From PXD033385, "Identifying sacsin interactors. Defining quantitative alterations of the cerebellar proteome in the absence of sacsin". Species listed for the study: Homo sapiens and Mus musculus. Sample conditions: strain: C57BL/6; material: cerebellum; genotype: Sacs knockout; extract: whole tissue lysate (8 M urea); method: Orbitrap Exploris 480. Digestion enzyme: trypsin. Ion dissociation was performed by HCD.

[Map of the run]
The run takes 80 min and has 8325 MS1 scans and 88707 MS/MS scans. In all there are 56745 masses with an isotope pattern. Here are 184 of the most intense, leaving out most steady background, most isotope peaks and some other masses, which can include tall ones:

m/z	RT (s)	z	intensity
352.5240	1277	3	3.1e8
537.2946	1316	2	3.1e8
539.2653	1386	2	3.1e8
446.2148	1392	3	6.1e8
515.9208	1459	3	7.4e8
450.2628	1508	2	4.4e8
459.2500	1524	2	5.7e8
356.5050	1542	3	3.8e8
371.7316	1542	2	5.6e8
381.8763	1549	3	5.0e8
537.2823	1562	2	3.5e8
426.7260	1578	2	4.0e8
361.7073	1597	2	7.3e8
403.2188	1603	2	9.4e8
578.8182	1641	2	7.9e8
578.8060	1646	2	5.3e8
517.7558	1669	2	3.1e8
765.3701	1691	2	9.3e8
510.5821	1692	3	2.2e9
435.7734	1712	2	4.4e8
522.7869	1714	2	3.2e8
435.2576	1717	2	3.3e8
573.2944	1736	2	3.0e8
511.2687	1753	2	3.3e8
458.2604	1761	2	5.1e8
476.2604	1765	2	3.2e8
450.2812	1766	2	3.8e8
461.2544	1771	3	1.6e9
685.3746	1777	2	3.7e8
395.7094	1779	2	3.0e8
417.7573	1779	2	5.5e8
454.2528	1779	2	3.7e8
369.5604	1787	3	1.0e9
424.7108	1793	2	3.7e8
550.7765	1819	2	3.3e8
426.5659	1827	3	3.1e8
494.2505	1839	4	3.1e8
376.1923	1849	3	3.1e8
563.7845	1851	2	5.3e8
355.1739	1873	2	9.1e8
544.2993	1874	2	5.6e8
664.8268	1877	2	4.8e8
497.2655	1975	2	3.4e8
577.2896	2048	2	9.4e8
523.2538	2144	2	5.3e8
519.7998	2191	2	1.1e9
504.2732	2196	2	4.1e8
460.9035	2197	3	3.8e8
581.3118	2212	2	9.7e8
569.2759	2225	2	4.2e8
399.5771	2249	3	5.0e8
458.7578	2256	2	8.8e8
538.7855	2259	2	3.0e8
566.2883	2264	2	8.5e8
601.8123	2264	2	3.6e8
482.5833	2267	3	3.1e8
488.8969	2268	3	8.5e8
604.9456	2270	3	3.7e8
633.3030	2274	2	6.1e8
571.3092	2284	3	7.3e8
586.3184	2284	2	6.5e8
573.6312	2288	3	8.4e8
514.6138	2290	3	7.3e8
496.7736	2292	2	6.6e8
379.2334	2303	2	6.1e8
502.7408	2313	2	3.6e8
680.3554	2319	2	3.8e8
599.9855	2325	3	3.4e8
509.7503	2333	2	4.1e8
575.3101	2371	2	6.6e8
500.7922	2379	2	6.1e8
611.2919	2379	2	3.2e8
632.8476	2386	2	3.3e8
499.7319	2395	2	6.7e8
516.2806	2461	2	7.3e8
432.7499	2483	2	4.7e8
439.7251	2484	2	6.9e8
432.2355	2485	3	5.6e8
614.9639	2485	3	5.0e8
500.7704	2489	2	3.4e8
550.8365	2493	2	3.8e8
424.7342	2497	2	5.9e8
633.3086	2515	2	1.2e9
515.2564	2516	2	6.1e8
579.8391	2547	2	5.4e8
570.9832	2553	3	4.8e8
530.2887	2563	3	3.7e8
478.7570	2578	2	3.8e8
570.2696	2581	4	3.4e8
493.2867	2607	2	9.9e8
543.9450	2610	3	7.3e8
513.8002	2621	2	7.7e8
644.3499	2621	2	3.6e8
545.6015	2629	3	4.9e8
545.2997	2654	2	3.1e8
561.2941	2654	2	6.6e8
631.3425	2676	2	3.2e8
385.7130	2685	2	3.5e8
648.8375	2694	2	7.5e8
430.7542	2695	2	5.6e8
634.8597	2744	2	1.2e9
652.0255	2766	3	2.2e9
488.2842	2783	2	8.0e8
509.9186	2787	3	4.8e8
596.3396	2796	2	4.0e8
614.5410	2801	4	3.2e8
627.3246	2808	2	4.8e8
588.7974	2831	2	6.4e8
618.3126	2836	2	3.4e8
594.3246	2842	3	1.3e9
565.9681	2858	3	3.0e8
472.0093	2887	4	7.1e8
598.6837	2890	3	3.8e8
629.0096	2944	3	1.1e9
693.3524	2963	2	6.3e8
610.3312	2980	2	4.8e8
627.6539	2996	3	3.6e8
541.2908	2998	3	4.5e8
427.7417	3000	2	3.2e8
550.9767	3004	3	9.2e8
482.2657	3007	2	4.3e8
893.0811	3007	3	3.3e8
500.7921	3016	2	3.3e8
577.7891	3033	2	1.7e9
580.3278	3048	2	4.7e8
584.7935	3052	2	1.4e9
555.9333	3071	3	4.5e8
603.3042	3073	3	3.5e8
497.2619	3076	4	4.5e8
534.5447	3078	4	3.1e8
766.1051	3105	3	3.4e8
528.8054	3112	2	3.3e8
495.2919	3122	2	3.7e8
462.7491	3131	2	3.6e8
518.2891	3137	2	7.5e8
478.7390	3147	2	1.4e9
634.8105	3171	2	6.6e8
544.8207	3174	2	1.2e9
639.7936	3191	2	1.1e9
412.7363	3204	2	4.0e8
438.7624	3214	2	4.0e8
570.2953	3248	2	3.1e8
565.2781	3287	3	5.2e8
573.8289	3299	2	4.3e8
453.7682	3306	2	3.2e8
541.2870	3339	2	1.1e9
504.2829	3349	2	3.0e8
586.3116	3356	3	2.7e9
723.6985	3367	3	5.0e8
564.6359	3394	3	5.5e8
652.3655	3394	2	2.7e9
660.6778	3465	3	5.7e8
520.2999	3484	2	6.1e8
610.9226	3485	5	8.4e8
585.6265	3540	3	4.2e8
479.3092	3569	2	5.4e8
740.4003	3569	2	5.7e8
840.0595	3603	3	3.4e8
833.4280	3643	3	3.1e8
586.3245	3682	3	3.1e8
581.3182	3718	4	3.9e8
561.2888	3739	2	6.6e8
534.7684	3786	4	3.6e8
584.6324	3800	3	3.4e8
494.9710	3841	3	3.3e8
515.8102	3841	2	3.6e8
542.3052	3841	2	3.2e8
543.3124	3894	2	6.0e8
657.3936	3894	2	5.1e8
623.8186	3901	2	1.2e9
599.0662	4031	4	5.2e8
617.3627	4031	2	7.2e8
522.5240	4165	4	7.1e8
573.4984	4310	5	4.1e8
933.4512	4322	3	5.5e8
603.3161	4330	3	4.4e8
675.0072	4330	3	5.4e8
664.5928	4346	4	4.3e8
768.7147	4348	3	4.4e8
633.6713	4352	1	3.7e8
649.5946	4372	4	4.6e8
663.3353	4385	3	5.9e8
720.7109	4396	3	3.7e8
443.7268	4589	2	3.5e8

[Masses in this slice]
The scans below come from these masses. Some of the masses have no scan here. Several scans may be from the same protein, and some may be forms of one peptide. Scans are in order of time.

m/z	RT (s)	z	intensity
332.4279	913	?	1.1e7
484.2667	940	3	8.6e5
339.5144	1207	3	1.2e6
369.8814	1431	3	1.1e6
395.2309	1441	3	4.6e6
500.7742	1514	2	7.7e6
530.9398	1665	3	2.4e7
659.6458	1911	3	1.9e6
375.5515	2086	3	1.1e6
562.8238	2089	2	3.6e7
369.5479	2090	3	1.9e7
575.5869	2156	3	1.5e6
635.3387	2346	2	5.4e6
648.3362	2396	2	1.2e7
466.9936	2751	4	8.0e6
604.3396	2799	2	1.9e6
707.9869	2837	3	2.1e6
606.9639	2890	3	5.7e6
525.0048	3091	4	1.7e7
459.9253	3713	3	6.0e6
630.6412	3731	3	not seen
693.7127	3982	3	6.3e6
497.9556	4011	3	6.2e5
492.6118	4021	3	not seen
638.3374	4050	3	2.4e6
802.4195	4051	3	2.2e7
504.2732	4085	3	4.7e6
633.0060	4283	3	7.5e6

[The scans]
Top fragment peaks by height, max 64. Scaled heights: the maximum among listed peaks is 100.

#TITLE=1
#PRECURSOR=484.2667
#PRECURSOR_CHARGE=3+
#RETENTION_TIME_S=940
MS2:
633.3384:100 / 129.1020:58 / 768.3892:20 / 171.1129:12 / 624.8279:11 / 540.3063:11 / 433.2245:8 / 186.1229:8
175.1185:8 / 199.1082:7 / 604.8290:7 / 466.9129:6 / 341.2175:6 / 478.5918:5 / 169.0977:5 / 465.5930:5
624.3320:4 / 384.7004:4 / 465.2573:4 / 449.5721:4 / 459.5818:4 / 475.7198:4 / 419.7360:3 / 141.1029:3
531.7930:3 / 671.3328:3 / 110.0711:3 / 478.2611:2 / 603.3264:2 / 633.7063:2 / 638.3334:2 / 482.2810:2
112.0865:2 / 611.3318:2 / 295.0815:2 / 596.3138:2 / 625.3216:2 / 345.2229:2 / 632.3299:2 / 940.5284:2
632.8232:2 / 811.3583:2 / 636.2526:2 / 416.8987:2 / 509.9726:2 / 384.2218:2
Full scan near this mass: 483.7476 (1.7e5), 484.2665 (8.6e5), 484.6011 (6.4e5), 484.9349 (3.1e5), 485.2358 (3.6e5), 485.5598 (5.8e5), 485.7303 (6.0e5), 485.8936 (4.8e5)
Identified fragments: y(1) +R at 175.1185, y(3) +GI at 345.2229, y(4) +H at 482.2810, y(5) +E at 611.3318, y(6)(2+) +R at 384.2218, y(7)(2+) +A at 419.7360, y(9)(2+) +QI at 540.3063, y(10)(2+) +E at 604.8290, y(11)(2+) +G at 633.3384, b(2) +GK at 186.1229, y(4)-17 at 465.2573, y(9)-17(2+) at 531.7930, y(11)-18(2+) at 624.3320, y(11)-17(2+) at 624.8279, b(2)-17 at 169.0977, b(6)-17 at 596.3138, p-18(3+) at 478.2611, p-17(3+) at 478.5918, GI internal at 171.1129, imm(H) at 110.0711, imm(R-17) at 112.0865
Hits:
1. GKGEQIAREHGIR, probability 0.99
Source protein: Ras-related protein Rab-10 (Rab10, P61027)

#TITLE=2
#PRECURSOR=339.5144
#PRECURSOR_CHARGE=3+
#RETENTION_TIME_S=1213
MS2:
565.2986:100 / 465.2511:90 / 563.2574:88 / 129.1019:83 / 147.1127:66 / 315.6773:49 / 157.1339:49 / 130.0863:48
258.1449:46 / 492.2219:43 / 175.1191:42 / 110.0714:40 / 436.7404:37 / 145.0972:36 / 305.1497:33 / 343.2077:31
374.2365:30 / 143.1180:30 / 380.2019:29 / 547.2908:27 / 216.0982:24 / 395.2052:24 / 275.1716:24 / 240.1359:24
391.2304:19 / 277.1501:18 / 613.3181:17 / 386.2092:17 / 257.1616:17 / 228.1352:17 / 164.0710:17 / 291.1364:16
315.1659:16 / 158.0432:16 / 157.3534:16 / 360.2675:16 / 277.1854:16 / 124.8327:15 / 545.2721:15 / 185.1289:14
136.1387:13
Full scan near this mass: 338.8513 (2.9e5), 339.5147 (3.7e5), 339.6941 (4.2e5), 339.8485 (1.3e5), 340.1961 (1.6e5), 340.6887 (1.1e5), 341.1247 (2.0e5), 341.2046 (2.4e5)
Identified fragments: y(1) +R at 175.1191, y(3) +PA at 343.2077, y(5)(2+) +MR at 315.6773, y(6)(2+) +E at 380.2019, y(7)(2+) +L at 436.7404, y(8)(2+) +G at 465.2511, b(3) +SGL at 258.1449, y(5)-17 at 613.3181, b(3)-18 at 240.1359
Hits:
1. SGLEMRPAR, probability 0.95
Source protein: Sorbin and SH3 domain-containing protein 1 (Sorbs1, Q62417)

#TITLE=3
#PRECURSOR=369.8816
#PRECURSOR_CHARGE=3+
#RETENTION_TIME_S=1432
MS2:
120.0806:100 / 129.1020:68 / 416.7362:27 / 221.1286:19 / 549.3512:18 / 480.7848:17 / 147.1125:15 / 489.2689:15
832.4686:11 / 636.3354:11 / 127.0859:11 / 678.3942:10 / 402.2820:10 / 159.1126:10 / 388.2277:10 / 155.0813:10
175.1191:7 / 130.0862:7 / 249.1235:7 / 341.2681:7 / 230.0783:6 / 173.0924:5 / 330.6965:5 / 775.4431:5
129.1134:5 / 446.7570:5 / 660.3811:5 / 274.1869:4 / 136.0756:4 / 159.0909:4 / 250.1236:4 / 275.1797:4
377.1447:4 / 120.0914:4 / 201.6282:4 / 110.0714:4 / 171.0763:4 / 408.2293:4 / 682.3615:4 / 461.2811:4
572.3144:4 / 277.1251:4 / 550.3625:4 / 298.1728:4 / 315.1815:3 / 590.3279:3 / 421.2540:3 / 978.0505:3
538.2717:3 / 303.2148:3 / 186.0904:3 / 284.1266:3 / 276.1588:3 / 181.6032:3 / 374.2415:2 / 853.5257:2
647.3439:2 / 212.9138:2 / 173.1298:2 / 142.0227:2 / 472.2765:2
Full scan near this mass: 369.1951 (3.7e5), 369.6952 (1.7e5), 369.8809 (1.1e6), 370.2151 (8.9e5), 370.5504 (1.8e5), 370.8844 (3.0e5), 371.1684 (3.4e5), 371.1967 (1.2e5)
Identified fragments: y(1) +K at 147.1125, y(2) +R at 303.2148, y(3) +V at 402.2820, y(4) +F at 549.3512, y(4)(2+) at 275.1797, y(5) +E at 678.3942, y(6) +P at 775.4431, y(6)(2+) at 388.2277, y(7) +G at 832.4686, y(7)(2+) at 416.7362, y(8)(2+) +K at 480.7848, y(1)-18 at 129.1020, y(1)-17 at 130.0862, y(5)-18 at 660.3811, y(5)-18(2+) at 330.6965, y(7)-17(2+) at 408.2293, y(8)-17(2+) at 472.2765, b(3)-18 at 315.1815, GP-28 internal at 127.0859, GP internal at 155.0813, GPE internal at 284.1266, imm(F) at 120.0806, imm(R) at 129.1134
Hits:
1. FKGPEFVRK, probability 0.99
Source protein: Serrate RNA effector molecule homolog (Srrt, Q99MR6)

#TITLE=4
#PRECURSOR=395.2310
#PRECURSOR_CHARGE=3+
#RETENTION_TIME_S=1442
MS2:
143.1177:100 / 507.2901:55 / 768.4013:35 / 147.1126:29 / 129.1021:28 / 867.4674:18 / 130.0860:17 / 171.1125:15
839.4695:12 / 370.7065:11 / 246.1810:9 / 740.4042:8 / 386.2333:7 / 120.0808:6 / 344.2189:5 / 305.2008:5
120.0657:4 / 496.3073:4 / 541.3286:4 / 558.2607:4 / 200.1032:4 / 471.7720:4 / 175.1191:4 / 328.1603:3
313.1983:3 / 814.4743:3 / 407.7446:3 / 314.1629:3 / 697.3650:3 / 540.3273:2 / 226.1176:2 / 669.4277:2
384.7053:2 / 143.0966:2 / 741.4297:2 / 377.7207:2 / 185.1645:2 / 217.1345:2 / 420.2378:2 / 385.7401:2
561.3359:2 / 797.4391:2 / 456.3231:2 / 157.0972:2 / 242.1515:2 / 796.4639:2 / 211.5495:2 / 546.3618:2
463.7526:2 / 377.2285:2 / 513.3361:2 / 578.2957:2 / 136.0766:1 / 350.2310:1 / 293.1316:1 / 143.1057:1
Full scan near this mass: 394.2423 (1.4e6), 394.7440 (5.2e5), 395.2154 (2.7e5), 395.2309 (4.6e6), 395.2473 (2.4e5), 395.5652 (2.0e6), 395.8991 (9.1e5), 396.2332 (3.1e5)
Identified fragments: y(1) +K at 147.1126, y(2) +V at 246.1810, y(4) +PL at 456.3231, y(6)(2+) +RS at 350.2310, y(7) +D at 814.4743, y(7)(2+) at 407.7446, y(8)(2+) +Q at 471.7720, y(9)(2+) +A at 507.2901, b(2) +GI at 171.1125, b(3) +A at 242.1515, y(1)-18 at 129.1021, y(1)-17 at 130.0860, y(7)-18 at 796.4639, y(7)-17 at 797.4391, a(2) at 143.1177, AQ internal at 200.1032
Hits:
1. GIAQDRSPLVK, probability 0.99
Source protein: Rho GTPase-activating protein 21 (Arhgap21, Q6DFV3)

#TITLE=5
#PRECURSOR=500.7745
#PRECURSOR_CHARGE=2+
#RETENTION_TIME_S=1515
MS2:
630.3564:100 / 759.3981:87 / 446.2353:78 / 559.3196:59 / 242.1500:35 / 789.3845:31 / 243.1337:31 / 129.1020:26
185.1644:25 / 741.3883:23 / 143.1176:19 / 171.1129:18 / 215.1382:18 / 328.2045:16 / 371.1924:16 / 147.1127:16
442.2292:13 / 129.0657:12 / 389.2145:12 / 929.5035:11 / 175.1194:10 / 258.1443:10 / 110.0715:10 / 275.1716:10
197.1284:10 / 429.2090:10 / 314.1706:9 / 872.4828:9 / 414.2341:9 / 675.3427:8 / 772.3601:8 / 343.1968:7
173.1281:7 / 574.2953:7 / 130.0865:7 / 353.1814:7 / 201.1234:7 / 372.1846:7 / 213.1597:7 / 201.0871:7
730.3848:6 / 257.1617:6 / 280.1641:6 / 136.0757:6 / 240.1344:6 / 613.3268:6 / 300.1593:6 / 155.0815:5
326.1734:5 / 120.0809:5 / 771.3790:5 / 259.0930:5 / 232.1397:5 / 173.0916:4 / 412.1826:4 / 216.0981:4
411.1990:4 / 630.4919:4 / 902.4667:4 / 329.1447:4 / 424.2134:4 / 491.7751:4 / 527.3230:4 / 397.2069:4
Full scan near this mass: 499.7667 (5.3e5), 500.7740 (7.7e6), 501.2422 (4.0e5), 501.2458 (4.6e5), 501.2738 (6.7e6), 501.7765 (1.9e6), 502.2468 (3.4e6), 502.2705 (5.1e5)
Identified fragments: y(1) +K at 147.1127, y(2) +Q at 275.1716, y(3) +N at 389.2145, y(4) +G at 446.2353, y(5) +I at 559.3196, y(5)(2+) at 280.1641, y(6) +A at 630.3564, y(7) +E at 759.3981, y(8) +L at 872.4828, y(9) +G at 929.5035, b(2) +AG at 129.0657, b(3) +L at 242.1500, b(4) +E at 371.1924, b(5) +A at 442.2292, y(1)-18 at 129.1020, y(1)-17 at 130.0865, y(2)-18 at 257.1617, y(2)-17 at 258.1443, y(3)-17 at 372.1846, y(4)-17 at 429.2090, y(6)-17 at 613.3268, y(7)-18 at 741.3883, b(4)-18 at 353.1814, a(4) at 343.1968, a(5) at 414.2341, GL-28 internal at 143.1176, GL internal at 171.1129, EA-28 internal at 173.0916, EA internal at 201.0871, LE-28 internal at 215.1382, LE internal at 243.1337, LEA internal at 314.1706
Hits:
1. AGLEAIGNQK, probability 0.99
Source protein: SPARC-like protein 1 (Sparcl1, P70663)

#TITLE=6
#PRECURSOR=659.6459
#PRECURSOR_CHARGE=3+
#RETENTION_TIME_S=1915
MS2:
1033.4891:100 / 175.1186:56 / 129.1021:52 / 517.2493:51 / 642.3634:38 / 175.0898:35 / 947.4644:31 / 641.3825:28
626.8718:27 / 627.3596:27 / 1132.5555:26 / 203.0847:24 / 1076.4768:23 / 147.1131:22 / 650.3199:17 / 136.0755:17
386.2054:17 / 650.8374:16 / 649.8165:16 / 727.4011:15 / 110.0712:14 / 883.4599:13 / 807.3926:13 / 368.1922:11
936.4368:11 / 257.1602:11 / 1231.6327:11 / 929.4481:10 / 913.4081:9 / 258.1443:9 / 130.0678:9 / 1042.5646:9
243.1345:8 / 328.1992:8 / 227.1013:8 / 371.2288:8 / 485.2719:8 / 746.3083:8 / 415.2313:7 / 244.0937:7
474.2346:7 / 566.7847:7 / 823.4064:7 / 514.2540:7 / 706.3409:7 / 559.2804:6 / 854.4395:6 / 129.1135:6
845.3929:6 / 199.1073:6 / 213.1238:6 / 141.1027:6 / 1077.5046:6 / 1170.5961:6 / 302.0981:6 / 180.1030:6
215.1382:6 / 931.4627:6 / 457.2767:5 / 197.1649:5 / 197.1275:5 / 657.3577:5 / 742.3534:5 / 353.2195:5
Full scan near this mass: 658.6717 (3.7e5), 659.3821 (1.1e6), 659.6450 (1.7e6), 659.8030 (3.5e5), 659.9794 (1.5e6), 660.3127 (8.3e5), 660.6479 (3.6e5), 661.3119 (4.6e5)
Identified fragments: y(1) +K at 147.1131, y(6) at 706.3409, y(7) +T at 807.3926, y(8) +E at 936.4368, y(9) +P at 1033.4891, y(9)(2+) at 517.2493, y(10) +V at 1132.5555, y(10)(2+) at 566.7847, y(11) +V at 1231.6327, y(15)(2+) at 823.4064, b(2) +MA at 203.0847, b(7) at 746.3083, y(1)-18 at 129.1021, a(2) at 175.0898, EGD internal at 302.0981, imm(R) at 129.1135
Hits:
1. MAEGDELVVPETSDNSRK, probability 0.99
Source protein: Serine/threonine-protein kinase MRCK alpha (Cdc42bpa, Q3UU96)

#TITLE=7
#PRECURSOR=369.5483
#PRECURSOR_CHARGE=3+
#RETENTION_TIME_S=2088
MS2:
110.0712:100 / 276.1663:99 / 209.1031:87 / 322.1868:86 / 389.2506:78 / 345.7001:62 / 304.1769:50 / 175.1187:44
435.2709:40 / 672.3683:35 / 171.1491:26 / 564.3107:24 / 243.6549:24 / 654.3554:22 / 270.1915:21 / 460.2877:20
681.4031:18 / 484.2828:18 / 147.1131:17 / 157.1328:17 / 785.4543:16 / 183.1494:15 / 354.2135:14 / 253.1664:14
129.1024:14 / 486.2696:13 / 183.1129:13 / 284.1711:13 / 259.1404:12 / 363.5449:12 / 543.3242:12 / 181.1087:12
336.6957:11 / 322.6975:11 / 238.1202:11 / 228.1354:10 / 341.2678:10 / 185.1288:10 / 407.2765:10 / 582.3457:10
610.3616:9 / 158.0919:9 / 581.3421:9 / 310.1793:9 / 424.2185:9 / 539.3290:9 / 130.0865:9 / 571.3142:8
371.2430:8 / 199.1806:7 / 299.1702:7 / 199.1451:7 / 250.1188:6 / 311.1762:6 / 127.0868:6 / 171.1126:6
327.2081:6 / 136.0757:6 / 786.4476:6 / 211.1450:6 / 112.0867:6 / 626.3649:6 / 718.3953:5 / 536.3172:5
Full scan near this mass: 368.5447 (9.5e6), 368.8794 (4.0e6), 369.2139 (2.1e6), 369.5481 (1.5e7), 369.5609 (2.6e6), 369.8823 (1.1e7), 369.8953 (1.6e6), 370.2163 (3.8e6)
Identified fragments: y(1) +R at 175.1187, y(2) +T at 276.1663, y(3) +L at 389.2506, y(4) +A at 460.2877, y(5) +T[Dehydrated] at 543.3242, y(6) +E at 672.3683, y(7) +L at 785.4543, b(2) +HA at 209.1031, b(3) +L at 322.1868, b(4) +L at 435.2709, b(5) +E at 564.3107, y(1)-17 at 158.0919, y(2)-17 at 259.1404, y(3)-18 at 371.2430, y(6)-18 at 654.3554, b(3)-18 at 304.1769, a(2) at 181.1087, a(4) at 407.2765, a(5) at 536.3172, p-18(3+) at 363.5449, AL-28 internal at 157.1328, AL internal at 185.1288, imm(H) at 110.0712, imm(R-17) at 112.0867
Hits:
1. HALLET[Dehydrated]ALTR, probability 0.90
Source protein: Sideroflexin-5 (Sfxn5, Q925N0)

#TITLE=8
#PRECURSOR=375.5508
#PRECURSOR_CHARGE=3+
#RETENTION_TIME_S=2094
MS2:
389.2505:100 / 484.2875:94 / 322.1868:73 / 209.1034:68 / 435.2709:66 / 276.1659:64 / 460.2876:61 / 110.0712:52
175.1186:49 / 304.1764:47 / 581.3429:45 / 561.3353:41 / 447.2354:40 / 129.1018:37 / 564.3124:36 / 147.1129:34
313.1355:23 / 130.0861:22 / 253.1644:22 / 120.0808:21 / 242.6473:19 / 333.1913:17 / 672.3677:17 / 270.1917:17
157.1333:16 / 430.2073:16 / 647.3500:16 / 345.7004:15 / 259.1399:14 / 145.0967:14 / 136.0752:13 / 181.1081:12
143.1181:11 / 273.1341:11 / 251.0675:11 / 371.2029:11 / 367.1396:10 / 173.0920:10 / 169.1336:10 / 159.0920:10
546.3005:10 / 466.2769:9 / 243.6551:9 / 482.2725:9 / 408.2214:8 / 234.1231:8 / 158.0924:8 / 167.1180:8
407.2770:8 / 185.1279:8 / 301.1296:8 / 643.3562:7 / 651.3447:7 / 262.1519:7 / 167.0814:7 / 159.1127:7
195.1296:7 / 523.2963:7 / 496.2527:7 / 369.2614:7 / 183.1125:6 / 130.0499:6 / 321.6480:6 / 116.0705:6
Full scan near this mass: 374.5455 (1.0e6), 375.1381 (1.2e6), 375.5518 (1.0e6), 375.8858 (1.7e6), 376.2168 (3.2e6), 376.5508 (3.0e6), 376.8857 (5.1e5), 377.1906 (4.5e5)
Relative to scan 7, the neutral mass is about 18.01 Da heavier. The peaks in common include that scan's b(2), b(3), b(4), b(5), y(1), y(2), y(3) and y(4). Shifted by that mass: scan 7's y(5) to 561.3353.
Identified fragments: y(1) +R at 175.1186, y(2) +T at 276.1659, y(3) +L at 389.2505, y(3)(2+) at 195.1296, y(4) +A at 460.2876, y(5) +T at 561.3353, b(2) +HA at 209.1034, b(3) +L at 322.1868, b(4) +L at 435.2709, b(5) +E at 564.3124, y(1)-17 at 158.0924, y(2)-17 at 259.1399, y(6)-18 at 672.3677, b(3)-18 at 304.1764, b(5)-18 at 546.3005, b(6)-18 at 647.3500, a(2) at 181.1081, a(4) at 407.2770, TA-28 internal at 145.0967, AL-28 internal at 157.1333, TA internal at 173.0920, AL internal at 185.1279, imm(H) at 110.0712
Hits:
1. HALLETALTR, probability 0.99
Source protein: Sideroflexin-5 (Sfxn5, Q925N0)

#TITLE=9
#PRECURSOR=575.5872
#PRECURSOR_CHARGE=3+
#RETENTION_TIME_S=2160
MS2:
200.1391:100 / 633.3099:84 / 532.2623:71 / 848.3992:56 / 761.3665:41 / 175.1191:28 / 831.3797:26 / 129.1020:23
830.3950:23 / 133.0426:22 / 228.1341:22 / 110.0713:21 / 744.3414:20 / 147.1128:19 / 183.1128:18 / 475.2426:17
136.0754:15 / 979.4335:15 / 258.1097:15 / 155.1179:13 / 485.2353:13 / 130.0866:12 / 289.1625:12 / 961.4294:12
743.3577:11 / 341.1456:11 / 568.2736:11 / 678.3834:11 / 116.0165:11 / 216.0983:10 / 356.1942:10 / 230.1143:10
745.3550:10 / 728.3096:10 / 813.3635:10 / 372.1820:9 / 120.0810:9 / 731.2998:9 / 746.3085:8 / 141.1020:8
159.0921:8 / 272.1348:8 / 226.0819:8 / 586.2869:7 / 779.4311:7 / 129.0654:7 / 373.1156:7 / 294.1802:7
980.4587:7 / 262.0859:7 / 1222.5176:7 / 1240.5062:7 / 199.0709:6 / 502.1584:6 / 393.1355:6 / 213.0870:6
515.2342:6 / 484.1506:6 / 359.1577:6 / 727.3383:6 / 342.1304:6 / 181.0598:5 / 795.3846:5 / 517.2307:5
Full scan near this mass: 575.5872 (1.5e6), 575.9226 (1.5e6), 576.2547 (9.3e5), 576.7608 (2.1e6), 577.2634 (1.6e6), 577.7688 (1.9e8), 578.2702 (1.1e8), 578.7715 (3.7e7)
Identified fragments: y(1) +R at 175.1191, y(2) +N at 289.1625, y(3) +W at 475.2426, y(4) +G at 532.2623, y(5) +T at 633.3099, y(6) +Q at 761.3665, y(7) +S at 848.3992, y(8) +M at 979.4335, y(10) +TC[Carbamidomethyl] at 1240.5062, b(2) +NI at 228.1341, b(3) +Q at 356.1942, b(4) +E at 485.2353, b(5) +T at 586.2869, b(6) +C[Carbamidomethyl] at 746.3085, y(2)-17 at 272.1348, y(4)-17 at 515.2342, y(6)-18 at 743.3577, y(6)-17 at 744.3414, y(6)-18(2+) at 372.1820, y(7)-18 at 830.3950, y(7)-17 at 831.3797, y(8)-18 at 961.4294, y(10)-18 at 1222.5176, b(5)-18 at 568.2736, b(6)-18 at 728.3096, a(2) at 200.1391, SQ internal at 216.0983, QT internal at 230.1143, QE internal at 258.1097, TC[Carbamidomethyl] internal at 262.0859, QET-18 internal at 341.1456, QET internal at 359.1577, imm(C(cam)) at 133.0426, imm(W) at 159.0921
Hits:
1. NIQETC[Carbamidomethyl]MSQTGWNR, probability 0.99
Source protein: Glucose-6-phosphate 1-dehydrogenase X (G6pdx, Q00612)

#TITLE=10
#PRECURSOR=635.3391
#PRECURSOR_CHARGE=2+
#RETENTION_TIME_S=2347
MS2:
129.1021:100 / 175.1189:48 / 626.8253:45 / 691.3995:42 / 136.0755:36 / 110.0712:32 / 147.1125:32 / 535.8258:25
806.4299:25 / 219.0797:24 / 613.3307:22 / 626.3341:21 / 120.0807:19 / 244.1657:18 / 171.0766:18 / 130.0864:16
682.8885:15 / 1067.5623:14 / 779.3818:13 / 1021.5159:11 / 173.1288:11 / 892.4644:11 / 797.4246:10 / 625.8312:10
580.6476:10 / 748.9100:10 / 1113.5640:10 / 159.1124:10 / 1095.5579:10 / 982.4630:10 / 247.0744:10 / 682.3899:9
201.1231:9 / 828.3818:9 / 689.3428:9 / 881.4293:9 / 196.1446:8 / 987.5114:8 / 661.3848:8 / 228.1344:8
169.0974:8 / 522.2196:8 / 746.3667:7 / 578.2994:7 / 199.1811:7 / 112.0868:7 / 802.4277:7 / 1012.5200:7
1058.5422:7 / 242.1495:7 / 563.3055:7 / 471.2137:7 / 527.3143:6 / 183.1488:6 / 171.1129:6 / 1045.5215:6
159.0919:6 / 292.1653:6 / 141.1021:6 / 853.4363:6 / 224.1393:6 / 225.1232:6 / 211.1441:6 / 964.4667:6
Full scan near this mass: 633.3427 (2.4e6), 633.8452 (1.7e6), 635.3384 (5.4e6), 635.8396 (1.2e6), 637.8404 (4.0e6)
Identified fragments: y(1) +R at 175.1189, y(7) at 797.4246, y(9) +SQ at 1012.5200, y(10) +T at 1113.5640, b(8) at 881.4293, b(9) +T at 982.4630, b(10) +L at 1095.5579, b(9)-18 at 964.4667, a(8) at 853.4363, a(10) at 1067.5623, p-18(2+) at 626.3341, p-17(2+) at 626.8253, imm(R-17) at 112.0868, imm(F) at 120.0807
Hits:
1. RTSQGFGFTLR, probability 0.99
Source protein: Rho GTPase-activating protein 21 (Arhgap21, Q6DFV3)

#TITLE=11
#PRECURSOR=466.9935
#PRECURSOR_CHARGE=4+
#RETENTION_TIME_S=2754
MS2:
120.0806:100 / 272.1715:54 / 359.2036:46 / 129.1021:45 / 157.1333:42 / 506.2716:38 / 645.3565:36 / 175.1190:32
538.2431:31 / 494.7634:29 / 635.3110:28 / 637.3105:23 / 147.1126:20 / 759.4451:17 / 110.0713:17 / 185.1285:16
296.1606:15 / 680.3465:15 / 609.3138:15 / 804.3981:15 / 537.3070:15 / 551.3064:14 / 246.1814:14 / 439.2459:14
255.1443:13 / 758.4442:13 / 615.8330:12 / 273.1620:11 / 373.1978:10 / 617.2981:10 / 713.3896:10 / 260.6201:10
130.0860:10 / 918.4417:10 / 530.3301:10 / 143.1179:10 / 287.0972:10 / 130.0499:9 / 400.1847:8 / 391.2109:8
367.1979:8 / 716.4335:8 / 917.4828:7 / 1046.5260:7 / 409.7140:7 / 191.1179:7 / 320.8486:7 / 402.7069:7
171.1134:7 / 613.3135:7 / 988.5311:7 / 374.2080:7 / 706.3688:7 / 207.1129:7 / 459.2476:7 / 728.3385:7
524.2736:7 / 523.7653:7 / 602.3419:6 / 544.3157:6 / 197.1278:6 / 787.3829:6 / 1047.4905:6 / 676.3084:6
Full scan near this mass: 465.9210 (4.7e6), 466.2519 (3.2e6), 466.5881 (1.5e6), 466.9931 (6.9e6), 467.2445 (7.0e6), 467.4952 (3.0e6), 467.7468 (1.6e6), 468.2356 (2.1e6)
Identified fragments: y(1) +R at 175.1190, y(2) +P at 272.1715, y(3) +S at 359.2036, y(4) +F at 506.2716, y(5) +E at 635.3110, b(2) +AL at 185.1285, b(6) at 713.3896, b(8)(2+) +FQ at 494.7634, b(9)(2+) +L at 551.3064, b(10)(2+) +E at 615.8330, b(11)(2+) +E at 680.3465, y(2)-17 at 255.1443, y(5)-18 at 617.2981, a(2) at 157.1333, imm(F) at 120.0806
Hits:
1. ALKDERFQLEEFSPR, probability 0.99
Source protein: Cell adhesion molecule 4 (Cadm4, Q8R464)

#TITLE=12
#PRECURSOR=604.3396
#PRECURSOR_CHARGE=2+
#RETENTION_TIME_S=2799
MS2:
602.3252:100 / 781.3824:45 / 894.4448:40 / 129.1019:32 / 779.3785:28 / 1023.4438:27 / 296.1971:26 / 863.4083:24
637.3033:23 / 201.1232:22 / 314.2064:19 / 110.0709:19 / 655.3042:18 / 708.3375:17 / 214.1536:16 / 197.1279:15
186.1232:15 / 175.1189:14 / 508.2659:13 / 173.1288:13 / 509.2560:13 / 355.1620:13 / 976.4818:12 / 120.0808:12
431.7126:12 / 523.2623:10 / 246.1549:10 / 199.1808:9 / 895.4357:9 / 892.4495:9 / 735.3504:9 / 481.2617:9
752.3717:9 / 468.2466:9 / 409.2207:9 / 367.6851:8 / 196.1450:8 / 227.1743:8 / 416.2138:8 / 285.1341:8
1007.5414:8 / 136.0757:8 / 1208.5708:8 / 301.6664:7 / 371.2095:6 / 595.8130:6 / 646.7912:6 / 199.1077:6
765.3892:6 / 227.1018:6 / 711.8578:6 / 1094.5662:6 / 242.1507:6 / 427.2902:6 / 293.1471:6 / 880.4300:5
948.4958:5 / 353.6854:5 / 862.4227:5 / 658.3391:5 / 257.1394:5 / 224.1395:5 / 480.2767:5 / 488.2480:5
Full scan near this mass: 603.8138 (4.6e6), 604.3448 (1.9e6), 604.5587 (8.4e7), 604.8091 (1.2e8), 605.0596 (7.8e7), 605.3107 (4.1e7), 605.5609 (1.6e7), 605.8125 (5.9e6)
Identified fragments: no ion series assigned
Hits: not identified

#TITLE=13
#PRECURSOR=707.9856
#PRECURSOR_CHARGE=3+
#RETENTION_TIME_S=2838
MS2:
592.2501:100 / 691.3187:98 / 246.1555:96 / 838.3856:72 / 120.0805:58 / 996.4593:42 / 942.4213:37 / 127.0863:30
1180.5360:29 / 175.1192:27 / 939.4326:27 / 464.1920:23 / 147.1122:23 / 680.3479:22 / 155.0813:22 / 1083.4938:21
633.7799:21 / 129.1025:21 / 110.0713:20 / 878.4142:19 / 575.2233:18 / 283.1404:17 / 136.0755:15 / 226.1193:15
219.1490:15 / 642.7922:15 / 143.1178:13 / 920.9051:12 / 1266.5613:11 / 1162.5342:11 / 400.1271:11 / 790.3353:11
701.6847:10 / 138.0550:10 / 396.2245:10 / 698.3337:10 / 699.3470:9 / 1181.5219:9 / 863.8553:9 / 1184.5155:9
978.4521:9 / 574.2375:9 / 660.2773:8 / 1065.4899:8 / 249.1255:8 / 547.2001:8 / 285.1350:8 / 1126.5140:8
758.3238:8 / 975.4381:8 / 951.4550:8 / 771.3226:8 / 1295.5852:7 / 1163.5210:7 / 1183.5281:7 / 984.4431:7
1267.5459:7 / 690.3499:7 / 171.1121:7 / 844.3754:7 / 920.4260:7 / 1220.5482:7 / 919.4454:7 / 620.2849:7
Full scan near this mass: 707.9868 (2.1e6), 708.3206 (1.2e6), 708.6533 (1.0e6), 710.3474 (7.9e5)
Identified fragments: y(1) +R at 175.1192, y(2) +A at 246.1555, y(4) +CD at 464.1920, y(5) +Q at 592.2501, y(6) +V at 691.3187, y(7) +F at 838.3856, y(8) +T at 939.4326, y(9) +G at 996.4593, y(10) +S at 1083.4938, y(11) +P at 1180.5360, y(12) +D at 1295.5852, y(14)(2+) +HM[Oxidation] at 790.3353, y(15)(2+) +F at 863.8553, y(16)(2+) +L at 920.4260, y(17)(2+) +Q at 984.4431, b(2) +GP at 155.0813, b(3) +Q at 283.1404, b(4) +L at 396.2245, b(6) +FH at 680.3479, b(8) +M[Oxidation]D at 942.4213, b(10) +PS at 1126.5140, b(11) +G at 1183.5281, b(12)(2+) +T at 642.7922, y(5)-18 at 574.2375, y(5)-17 at 575.2233, y(9)-18 at 978.4521, y(10)-18 at 1065.4899, y(11)-18 at 1162.5342, y(11)-17 at 1163.5210, y(17)-18(2+) at 975.4381, b(8)-64 at 878.4142, b(12)-18 at 1266.5613, b(12)-17 at 1267.5459, b(12)-18(2+) at 633.7799, a(2) at 127.0863, PQ internal at 226.1193, TF internal at 249.1255, FH internal at 285.1350, HM[Oxidation]D internal at 400.1271, FHM[Oxidation]D internal at 547.2001, imm(H) at 110.0713, imm(F) at 120.0805
Hits:
1. GPQLFHM[Oxidation]DPSGTFVQCDAR, probability 0.95
Source protein: Proteasome subunit alpha type-5 (Psma5, Q9Z2U1)

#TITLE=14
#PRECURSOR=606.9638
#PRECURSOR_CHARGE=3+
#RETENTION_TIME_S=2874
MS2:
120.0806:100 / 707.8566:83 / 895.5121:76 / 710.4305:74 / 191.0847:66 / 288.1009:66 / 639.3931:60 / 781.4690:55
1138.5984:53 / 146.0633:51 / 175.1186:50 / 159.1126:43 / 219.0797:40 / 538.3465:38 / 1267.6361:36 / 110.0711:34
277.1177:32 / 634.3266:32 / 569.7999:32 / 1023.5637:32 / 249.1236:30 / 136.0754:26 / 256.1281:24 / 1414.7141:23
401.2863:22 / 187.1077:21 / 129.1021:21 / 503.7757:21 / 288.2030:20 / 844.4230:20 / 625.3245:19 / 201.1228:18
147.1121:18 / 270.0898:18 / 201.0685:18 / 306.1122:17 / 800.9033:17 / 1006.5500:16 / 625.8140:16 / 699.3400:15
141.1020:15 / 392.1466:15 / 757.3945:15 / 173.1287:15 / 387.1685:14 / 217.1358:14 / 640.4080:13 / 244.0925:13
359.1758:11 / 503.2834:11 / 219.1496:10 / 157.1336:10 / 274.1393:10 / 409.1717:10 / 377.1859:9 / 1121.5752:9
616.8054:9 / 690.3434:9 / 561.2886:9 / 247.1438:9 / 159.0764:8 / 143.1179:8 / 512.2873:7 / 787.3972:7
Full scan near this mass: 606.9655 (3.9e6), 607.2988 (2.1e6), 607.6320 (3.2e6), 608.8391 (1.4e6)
Identified fragments: y(1) +R at 175.1186, y(2) +I at 288.2030, y(3) +L at 401.2863, y(4) +H at 538.3465, y(5) +T at 639.3931, y(6) +A at 710.4305, y(7) +A at 781.4690, y(8) +N at 895.5121, y(9) +Q at 1023.5637, y(9)(2+) at 512.2873, y(10) +D at 1138.5984, y(10)(2+) at 569.7999, y(11) +E at 1267.6361, y(11)(2+) at 634.3266, y(12) +F at 1414.7141, y(12)(2+) at 707.8566, y(13)(2+) +V at 757.3945, y(14)(2+) +S at 800.9033, y(15)(2+) +S at 844.4230, b(2) +MS at 219.0797, b(3) +S at 306.1122, y(9)-17 at 1006.5500, y(9)-18(2+) at 503.2834, y(9)-17(2+) at 503.7757, y(10)-17 at 1121.5752, y(10)-17(2+) at 561.2886, y(11)-18(2+) at 625.3245, y(11)-17(2+) at 625.8140, y(12)-17(2+) at 699.3400, b(2)-18 at 201.0685, b(3)-18 at 288.1009, b(4)-18 at 387.1685, a(2) at 191.0847, SV-28 internal at 159.1126, SV internal at 187.1077, VF-28 internal at 219.1496, DQ internal at 244.0925, VF internal at 247.1438, FE-28 internal at 249.1236, SSV-18 internal at 256.1281, SSV internal at 274.1393, FE internal at 277.1177, FED internal at 392.1466, imm(H) at 110.0711, imm(F) at 120.0806
Hits:
1. MSSVFEDQNAATHLIR, probability 0.99
Source protein: [Pyruvate dehydrogenase [acetyl-transferring]]-phosphatase 1, mitochondrial (Pdp1, Q3UV70)

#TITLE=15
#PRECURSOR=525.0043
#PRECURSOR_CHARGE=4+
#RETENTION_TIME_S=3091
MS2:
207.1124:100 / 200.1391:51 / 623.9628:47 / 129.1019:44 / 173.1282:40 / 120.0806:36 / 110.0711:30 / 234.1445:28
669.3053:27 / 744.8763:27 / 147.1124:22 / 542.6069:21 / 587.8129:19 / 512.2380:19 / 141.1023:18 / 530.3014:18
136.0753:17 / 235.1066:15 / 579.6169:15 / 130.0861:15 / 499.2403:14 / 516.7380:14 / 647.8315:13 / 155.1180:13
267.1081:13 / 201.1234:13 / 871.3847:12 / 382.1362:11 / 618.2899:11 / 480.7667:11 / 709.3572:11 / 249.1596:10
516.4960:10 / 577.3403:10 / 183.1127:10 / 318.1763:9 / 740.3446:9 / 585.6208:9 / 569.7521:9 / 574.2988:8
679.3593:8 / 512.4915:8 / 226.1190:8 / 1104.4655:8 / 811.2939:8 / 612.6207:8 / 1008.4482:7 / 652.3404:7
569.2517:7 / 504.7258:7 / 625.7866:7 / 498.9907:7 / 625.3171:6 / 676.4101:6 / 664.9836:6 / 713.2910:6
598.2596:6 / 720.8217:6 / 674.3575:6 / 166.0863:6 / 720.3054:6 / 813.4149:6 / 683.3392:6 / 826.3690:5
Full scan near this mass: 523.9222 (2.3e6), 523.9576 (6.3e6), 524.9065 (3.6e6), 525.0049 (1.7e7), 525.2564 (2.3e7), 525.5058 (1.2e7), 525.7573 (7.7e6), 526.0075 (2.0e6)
Identified fragments: y(1) +K at 147.1124, y(3) +GN at 318.1763, y(8)(2+) at 480.7667, y(9)(2+) +V at 530.3014, y(10)(2+) +D at 587.8129, y(11)(2+) +E at 652.3404, y(12)(2+) +N at 709.3572, y(13)(2+) +A at 744.8763, y(14)(3+) +H at 542.6069, y(15)(3+) +E at 585.6208, y(16)(3+) +D at 623.9628, y(1)-18 at 129.1019, y(1)-17 at 130.0861, a(2) at 200.1391, DEH internal at 382.1362, imm(H) at 110.0711
Hits:
1. NIDEHANEDVERMLLGNK, probability 0.99
Source protein: Ras-related protein Rab-10 (Rab10, P61027)

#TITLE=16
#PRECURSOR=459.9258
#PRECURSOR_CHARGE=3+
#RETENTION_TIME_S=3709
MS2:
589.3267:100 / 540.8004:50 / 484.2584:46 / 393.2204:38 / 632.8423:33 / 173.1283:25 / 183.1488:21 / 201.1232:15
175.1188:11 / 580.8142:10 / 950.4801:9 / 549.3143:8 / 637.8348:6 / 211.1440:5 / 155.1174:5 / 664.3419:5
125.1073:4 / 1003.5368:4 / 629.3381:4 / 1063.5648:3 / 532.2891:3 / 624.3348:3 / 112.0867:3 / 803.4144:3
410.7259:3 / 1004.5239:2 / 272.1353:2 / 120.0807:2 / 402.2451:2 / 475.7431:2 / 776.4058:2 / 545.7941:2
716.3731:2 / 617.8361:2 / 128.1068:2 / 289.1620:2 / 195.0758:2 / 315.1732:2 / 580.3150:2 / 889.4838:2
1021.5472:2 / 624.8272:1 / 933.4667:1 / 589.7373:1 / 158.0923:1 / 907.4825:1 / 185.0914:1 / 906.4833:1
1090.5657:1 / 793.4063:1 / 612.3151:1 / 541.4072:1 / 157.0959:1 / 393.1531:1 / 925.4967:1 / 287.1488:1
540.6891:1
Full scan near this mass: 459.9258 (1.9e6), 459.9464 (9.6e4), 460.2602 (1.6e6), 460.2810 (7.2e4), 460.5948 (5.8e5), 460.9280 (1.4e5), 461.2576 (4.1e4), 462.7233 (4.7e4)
Identified fragments: y(1) +R at 175.1188, y(2) +N at 289.1620, y(3) +L at 402.2451, y(4) +F at 549.3143, y(5) +D at 664.3419, y(6)(2+) +R at 410.7259, y(7)(2+) +F at 484.2584, y(8)(2+) +I at 540.8004, y(9)(2+) +P at 589.3267, y(9)(3+) at 393.2204, y(10)(2+) +S at 632.8423, b(2) +LS at 201.1232, y(1)-17 at 158.0923, y(2)-17 at 272.1353, y(4)-17 at 532.2891, y(6)-17 at 803.4144, y(7)-17 at 950.4801, y(7)-17(2+) at 475.7431, y(8)-17 at 1063.5648, y(9)-17(2+) at 580.8142, y(10)-17(2+) at 624.3348, a(2) at 173.1283, SP-28 internal at 157.0959, PI-28 internal at 183.1488, SP internal at 185.0914, PI internal at 211.1440, PIFRD internal at 629.3381, PIFRDF internal at 776.4058, imm(R-17) at 112.0867, imm(F) at 120.0807
Hits:
1. LSPIFRDFLNR, probability 0.99
Source protein: Serine/threonine-protein kinase PAK 2 (Pak2, Q8CIN4)

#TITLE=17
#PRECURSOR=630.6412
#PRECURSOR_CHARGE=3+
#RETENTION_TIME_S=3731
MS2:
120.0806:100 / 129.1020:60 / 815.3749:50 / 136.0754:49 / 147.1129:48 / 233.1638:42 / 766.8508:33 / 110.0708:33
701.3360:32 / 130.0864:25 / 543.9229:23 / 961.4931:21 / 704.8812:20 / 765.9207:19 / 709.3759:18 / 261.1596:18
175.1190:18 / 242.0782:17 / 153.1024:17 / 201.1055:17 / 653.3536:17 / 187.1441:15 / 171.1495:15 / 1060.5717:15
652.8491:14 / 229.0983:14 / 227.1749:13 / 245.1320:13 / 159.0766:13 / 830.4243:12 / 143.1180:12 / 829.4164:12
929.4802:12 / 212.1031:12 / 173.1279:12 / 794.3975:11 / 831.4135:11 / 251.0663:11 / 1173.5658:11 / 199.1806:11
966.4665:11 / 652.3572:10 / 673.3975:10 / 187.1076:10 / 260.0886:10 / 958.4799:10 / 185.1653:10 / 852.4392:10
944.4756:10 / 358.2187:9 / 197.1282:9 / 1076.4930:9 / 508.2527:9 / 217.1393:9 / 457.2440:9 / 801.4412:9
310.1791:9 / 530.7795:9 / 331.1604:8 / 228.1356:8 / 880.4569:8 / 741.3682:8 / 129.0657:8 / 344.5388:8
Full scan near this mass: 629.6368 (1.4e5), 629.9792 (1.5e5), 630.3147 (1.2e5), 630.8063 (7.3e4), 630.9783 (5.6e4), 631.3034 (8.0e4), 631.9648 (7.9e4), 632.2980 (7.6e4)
Identified fragments: y(1) +K at 147.1129, y(2) +Y at 310.1791, y(3) +F at 457.2440, y(7) at 958.4799, y(8)(2+) +G at 508.2527, y(12)(2+) at 701.3360, y(13)(2+) +M at 766.8508, y(14)(2+) +P at 815.3749, y(14)(3+) at 543.9229, b(2) +LF at 261.1596, b(3) +P at 358.2187, y(1)-18 at 129.1020, y(1)-17 at 130.0864, a(2) at 233.1638, imm(F) at 120.0806, imm(Y) at 136.0754
Hits:
1. LFPMSALDGRETDFYK, probability 0.99
Source protein: Serine/threonine-protein kinase MRCK alpha (Cdc42bpa, Q3UU96)

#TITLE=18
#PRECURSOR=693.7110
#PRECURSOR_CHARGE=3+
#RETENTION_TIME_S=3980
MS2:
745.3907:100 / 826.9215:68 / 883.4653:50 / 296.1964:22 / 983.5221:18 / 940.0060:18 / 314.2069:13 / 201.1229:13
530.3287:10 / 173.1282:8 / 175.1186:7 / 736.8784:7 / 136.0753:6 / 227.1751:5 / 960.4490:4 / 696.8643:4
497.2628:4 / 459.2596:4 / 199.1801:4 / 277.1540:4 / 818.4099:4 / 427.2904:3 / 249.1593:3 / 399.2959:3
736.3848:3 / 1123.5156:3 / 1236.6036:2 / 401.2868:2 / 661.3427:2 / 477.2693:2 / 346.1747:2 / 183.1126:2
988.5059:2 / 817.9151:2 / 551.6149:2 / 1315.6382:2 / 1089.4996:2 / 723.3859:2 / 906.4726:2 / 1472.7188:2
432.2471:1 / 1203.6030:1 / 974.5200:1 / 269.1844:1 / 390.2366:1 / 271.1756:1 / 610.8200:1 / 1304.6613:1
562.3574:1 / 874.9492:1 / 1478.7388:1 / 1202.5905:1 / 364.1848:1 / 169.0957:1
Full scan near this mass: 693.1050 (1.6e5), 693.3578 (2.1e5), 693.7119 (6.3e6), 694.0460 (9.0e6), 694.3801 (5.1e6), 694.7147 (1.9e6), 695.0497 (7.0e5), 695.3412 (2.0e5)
Identified fragments: y(1) +R at 175.1186, y(3) +IL at 401.2868, y(4) +E at 530.3287, y(7) +NFD at 906.4726, y(10)(2+) +TGR at 610.8200, y(11)(2+) +T at 661.3427, y(12)(2+) +A at 696.8643, y(13)(2+) +P at 745.3907, y(14)(2+) +Y at 826.9215, y(15)(2+) +L at 883.4653, y(16)(2+) +I at 940.0060, y(17)(2+) +S at 983.5221, b(2) +LS at 201.1229, b(3) +I at 314.2069, b(4) +L at 427.2904, y(2)-17 at 271.1756, y(10)-17 at 1203.6030, y(11)-17 at 1304.6613, y(13)-18(2+) at 736.3848, y(13)-17(2+) at 736.8784, y(14)-18(2+) at 817.9151, y(14)-17(2+) at 818.4099, y(15)-17(2+) at 874.9492, y(17)-18(2+) at 974.5200, b(2)-18 at 183.1126, b(3)-18 at 296.1964, a(2) at 173.1282, a(4) at 399.2959, PA internal at 169.0957, IL-28 internal at 199.1801, IL internal at 227.1751, LY-28 internal at 249.1593, LY internal at 277.1540, ILY internal at 390.2366, SILY internal at 477.2693, imm(Y) at 136.0753
Hits:
1. LSILYPATTGRNFDEILR, probability 0.99
Source protein: Peroxiredoxin-6 (Prdx6, O08709)

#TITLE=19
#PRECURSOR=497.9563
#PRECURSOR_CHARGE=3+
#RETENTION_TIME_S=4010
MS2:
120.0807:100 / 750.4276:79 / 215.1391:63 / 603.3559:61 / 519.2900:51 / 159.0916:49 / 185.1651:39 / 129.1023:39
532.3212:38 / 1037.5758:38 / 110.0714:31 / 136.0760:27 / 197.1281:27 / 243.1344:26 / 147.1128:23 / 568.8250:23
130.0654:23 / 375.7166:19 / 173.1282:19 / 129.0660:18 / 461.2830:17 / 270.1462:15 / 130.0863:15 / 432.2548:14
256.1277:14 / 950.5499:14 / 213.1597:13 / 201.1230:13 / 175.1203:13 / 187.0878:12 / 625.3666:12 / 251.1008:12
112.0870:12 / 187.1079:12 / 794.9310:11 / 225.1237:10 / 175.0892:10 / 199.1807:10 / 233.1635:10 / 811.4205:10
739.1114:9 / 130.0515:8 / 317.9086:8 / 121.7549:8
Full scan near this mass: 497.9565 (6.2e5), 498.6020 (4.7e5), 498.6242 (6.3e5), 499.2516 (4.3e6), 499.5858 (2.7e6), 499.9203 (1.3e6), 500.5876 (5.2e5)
Identified fragments: y(1) +K at 147.1128, y(4) +ASR at 461.2830, y(5) +A at 532.3212, y(6) +A at 603.3559, y(7) +F at 750.4276, y(7)(2+) at 375.7166, y(8)(2+) +I at 432.2548, y(9) +S at 950.5499, y(10) +S at 1037.5758, y(10)(2+) at 519.2900, y(11)(2+) +V at 568.8250, y(12)(2+) +L at 625.3666, b(2) +EL at 243.1344, y(1)-18 at 129.1023, y(1)-17 at 130.0863, b(2)-18 at 225.1237, a(2) at 215.1391, SI-28 internal at 173.1282, LV-28 internal at 185.1651, VS internal at 187.1079, SI internal at 201.1230, LV internal at 213.1597, imm(R-17) at 112.0870, imm(F) at 120.0807
Hits:
1. ELLVSSIFAAASRK, probability 0.99
Source protein: Rho GTPase-activating protein 21 (Arhgap21, Q6DFV3)

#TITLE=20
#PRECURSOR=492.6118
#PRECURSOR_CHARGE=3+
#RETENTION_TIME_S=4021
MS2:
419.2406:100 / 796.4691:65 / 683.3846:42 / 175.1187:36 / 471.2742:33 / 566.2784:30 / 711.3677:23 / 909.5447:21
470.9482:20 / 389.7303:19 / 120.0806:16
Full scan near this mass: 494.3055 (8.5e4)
Identified fragments: y(1) +R at 175.1187, y(3) +PF at 419.2406, y(4) +M[Oxidation] at 566.2784, b(6) at 683.3846, b(7) +L at 796.4691, b(8) +L at 909.5447, b(7)-18(2+) at 389.7303, p-64(3+) at 470.9482, imm(F) at 120.0806
Hits:
1. QDRLLGLLM[Oxidation]PFR at M+1, probability 0.90
Source protein: [Pyruvate dehydrogenase [acetyl-transferring]]-phosphatase 1, mitochondrial (Pdp1, Q3UV70)

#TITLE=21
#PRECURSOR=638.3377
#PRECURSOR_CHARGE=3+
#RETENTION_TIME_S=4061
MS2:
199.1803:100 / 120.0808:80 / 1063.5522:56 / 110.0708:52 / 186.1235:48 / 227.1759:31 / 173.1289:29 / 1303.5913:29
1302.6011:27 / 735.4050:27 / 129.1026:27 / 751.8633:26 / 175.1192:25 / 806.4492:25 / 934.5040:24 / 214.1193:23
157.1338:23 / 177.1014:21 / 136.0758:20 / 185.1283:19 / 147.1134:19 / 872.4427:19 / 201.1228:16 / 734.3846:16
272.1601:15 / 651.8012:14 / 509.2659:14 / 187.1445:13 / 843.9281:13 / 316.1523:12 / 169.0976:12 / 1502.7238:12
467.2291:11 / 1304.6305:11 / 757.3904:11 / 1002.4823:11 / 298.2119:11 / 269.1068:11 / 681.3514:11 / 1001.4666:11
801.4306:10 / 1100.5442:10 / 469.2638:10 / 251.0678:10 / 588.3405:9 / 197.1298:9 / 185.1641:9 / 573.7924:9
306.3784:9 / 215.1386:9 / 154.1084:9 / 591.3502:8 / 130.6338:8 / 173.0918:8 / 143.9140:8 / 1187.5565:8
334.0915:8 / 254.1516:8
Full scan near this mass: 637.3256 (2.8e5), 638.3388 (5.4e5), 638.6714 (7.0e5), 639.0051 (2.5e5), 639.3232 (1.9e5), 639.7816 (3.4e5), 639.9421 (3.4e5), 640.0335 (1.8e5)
Identified fragments: y(1) +K at 147.1134, y(6) at 757.3904, y(7) +D at 872.4427, y(8) +E at 1001.4666, y(9) +V at 1100.5442, y(10) +S at 1187.5565, y(11) +D at 1302.6011, y(11)(2+) at 651.8012, y(13) +SI at 1502.7238, y(13)(2+) at 751.8633, y(15)(2+) +AL at 843.9281, b(2) +LI at 227.1759, b(3) +A at 298.2119, y(1)-18 at 129.1026, a(2) at 199.1803, ALS-18 internal at 254.1516, ALS internal at 272.1601, SID internal at 316.1523, imm(H) at 110.0708
Hits:
1. LIALSIDSVEDHLAW[Oxidation]SK, probability 0.55
2. LIALSIDSVEDH[Oxidation]LAWSK, probability 0.20
3. other, probability 0.25
The peaks do not settle the modification site.
Source protein: Peroxiredoxin-6 (Prdx6, O08709), if the peptide is right

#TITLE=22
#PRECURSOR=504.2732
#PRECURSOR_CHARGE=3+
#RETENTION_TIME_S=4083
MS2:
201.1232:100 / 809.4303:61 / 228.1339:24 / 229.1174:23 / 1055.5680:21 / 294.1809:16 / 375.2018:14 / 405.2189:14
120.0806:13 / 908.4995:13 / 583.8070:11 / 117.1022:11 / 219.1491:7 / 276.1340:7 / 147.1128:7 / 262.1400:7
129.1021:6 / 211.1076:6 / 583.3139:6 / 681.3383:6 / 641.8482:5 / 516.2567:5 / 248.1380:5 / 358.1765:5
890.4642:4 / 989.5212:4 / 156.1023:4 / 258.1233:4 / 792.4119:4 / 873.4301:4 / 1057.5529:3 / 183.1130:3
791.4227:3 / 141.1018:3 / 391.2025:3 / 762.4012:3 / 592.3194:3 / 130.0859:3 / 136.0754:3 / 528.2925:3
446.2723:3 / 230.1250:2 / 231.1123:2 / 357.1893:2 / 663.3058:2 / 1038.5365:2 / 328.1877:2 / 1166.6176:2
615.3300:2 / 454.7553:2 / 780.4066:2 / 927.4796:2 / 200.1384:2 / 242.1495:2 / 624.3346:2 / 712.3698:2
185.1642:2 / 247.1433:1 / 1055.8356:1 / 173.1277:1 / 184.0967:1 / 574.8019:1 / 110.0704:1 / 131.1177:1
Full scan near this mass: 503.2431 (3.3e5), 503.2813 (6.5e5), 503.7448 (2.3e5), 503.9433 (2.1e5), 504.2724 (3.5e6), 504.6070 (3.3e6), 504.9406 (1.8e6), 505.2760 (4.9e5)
Identified fragments: y(1) +K at 147.1128, y(2) +F at 294.1809, y(5) +FRD at 712.3698, y(6) +P at 809.4303, y(6)(2+) at 405.2189, y(7) +V at 908.4995, y(7)(2+) at 454.7553, y(8) +F at 1055.5680, y(8)(2+) at 528.2925, y(9)(2+) +Q at 592.3194, y(10)(2+) +V at 641.8482, b(2) +DI at 229.1174, b(3) +V at 328.1877, y(1)-18 at 129.1021, y(1)-17 at 130.0859, y(3)-18 at 391.2025, y(6)-18 at 791.4227, y(6)-17 at 792.4119, y(8)-17 at 1038.5365, y(9)-17 at 1166.6176, y(9)-18(2+) at 583.3139, y(9)-17(2+) at 583.8070, b(2)-18 at 211.1076, a(2) at 201.1232, VQ-28 internal at 200.1384, FV-28 internal at 219.1491, VQ internal at 228.1339, FV internal at 247.1433, QF-28 internal at 248.1380, QF internal at 276.1340, VQF internal at 375.2018, PFRD internal at 516.2567, imm(F) at 120.0806
Hits:
1. DIVQFVPFRDFK, probability 0.99
Source protein: Copine-6 (Cpne6, Q9Z140)

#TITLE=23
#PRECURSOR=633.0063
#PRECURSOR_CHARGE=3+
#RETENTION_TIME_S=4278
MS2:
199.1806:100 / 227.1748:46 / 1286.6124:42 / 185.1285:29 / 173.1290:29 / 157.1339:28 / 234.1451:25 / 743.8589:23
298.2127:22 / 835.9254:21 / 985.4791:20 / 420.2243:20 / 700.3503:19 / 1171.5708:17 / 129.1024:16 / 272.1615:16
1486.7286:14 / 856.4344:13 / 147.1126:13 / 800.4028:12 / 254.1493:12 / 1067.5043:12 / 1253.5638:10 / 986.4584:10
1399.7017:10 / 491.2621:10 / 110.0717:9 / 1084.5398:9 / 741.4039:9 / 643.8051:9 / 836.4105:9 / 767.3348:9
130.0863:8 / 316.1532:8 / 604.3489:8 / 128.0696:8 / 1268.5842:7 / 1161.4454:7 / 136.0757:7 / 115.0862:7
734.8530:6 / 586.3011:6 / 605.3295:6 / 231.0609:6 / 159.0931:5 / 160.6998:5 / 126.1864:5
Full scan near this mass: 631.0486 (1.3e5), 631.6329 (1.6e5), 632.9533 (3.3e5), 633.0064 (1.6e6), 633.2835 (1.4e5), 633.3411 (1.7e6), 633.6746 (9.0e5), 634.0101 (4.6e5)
Identified fragments: y(1) +K at 147.1126, y(2) +S at 234.1451, y(3) +W at 420.2243, y(4) +A at 491.2621, y(5) +L at 604.3489, y(6) +H at 741.4039, y(7) +D at 856.4344, y(8) +E at 985.4791, y(9) +V at 1084.5398, y(10) +S at 1171.5708, y(10)(2+) at 586.3011, y(11) +D at 1286.6124, y(11)(2+) at 643.8051, y(12) +I at 1399.7017, y(12)(2+) at 700.3503, y(13) +S at 1486.7286, y(13)(2+) at 743.8589, y(14)(2+) +L at 800.4028, y(15)(2+) +A at 835.9254, b(2) +LI at 227.1748, b(3) +A at 298.2127, y(1)-18 at 129.1024, y(1)-17 at 130.0863, y(9)-17 at 1067.5043, y(11)-18 at 1268.5842, y(13)-18(2+) at 734.8530, a(2) at 199.1806, IA-28 internal at 157.1339, IA internal at 185.1285, ALS-18 internal at 254.1493, ALS internal at 272.1615, SID internal at 316.1532, imm(H) at 110.0717, imm(W) at 159.0931
Hits:
1. LIALSIDSVEDHLAWSK, probability 0.99
Source protein: Peroxiredoxin-6 (Prdx6, O08709)

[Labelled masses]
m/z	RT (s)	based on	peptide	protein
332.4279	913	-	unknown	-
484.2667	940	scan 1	GKGEQIAREHGIR	Rab10
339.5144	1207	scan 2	SGLEMRPAR	Sorbs1
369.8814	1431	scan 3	FKGPEFVRK	Srrt
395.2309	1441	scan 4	GIAQDRSPLVK	Arhgap21
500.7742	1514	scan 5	AGLEAIGNQK	Sparcl1
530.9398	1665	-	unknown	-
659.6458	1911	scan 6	MAEGDELVVPETSDNSRK	Cdc42bpa
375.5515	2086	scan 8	HALLETALTR	Sfxn5
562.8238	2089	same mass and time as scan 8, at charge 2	HALLETALTR	Sfxn5
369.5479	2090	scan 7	HALLET[Dehydrated]ALTR	Sfxn5
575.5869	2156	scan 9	NIQETC[Carbamidomethyl]MSQTGWNR	G6pdx
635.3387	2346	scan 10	RTSQGFGFTLR	Arhgap21
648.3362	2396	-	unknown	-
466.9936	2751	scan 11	ALKDERFQLEEFSPR	Cadm4
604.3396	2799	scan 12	unknown	-
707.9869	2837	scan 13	GPQLFHM[Oxidation]DPSGTFVQCDAR	Psma5
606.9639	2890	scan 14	MSSVFEDQNAATHLIR	Pdp1
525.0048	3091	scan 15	NIDEHANEDVERMLLGNK	Rab10
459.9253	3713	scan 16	LSPIFRDFLNR	Pak2
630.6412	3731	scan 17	LFPMSALDGRETDFYK	Cdc42bpa
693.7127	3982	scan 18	LSILYPATTGRNFDEILR	Prdx6
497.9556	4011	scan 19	ELLVSSIFAAASRK	Arhgap21
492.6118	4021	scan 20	QDRLLGLLM[Oxidation]PFR at M+1	Pdp1
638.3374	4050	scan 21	LIALSIDSVEDHLAW[Oxidation]SK (uncertain)	Prdx6, if the peptide is right
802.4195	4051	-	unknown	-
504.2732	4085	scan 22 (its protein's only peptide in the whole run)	DIVQFVPFRDFK	Cpne6 (rests on one peptide)
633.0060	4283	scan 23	LIALSIDSVEDHLAWSK	Prdx6

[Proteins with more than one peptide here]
- Scans 1 and 15: 2 peptides of Ras-related protein Rab-10 (Rab10, P61027). These scans cover residues 106-123 and 135-147 of its 200 residues.
- Scans 4, 10 and 19: 3 peptides of Rho GTPase-activating protein 21 (Arhgap21, Q6DFV3). These scans cover residues 61-71, 604-614 and 1401-1414 of its 1945 residues.
- Scans 6 and 17: 2 peptides of Serine/threonine-protein kinase MRCK alpha (Cdc42bpa, Q3UU96). These scans cover residues 1279-1294 and 1502-1519 of its 1719 residues.
- Scans 14 and 20: 2 peptides of [Pyruvate dehydrogenase [acetyl-transferring]]-phosphatase 1, mitochondrial (Pdp1, Q3UV70). These scans cover residues 340-351 and 469-484 of its 538 residues.
- Scans 18 and 23: 2 peptides of Peroxiredoxin-6 (Prdx6, O08709). These scans cover residues 68-84 and 145-162 of its 224 residues. Scan 21 may belong here too.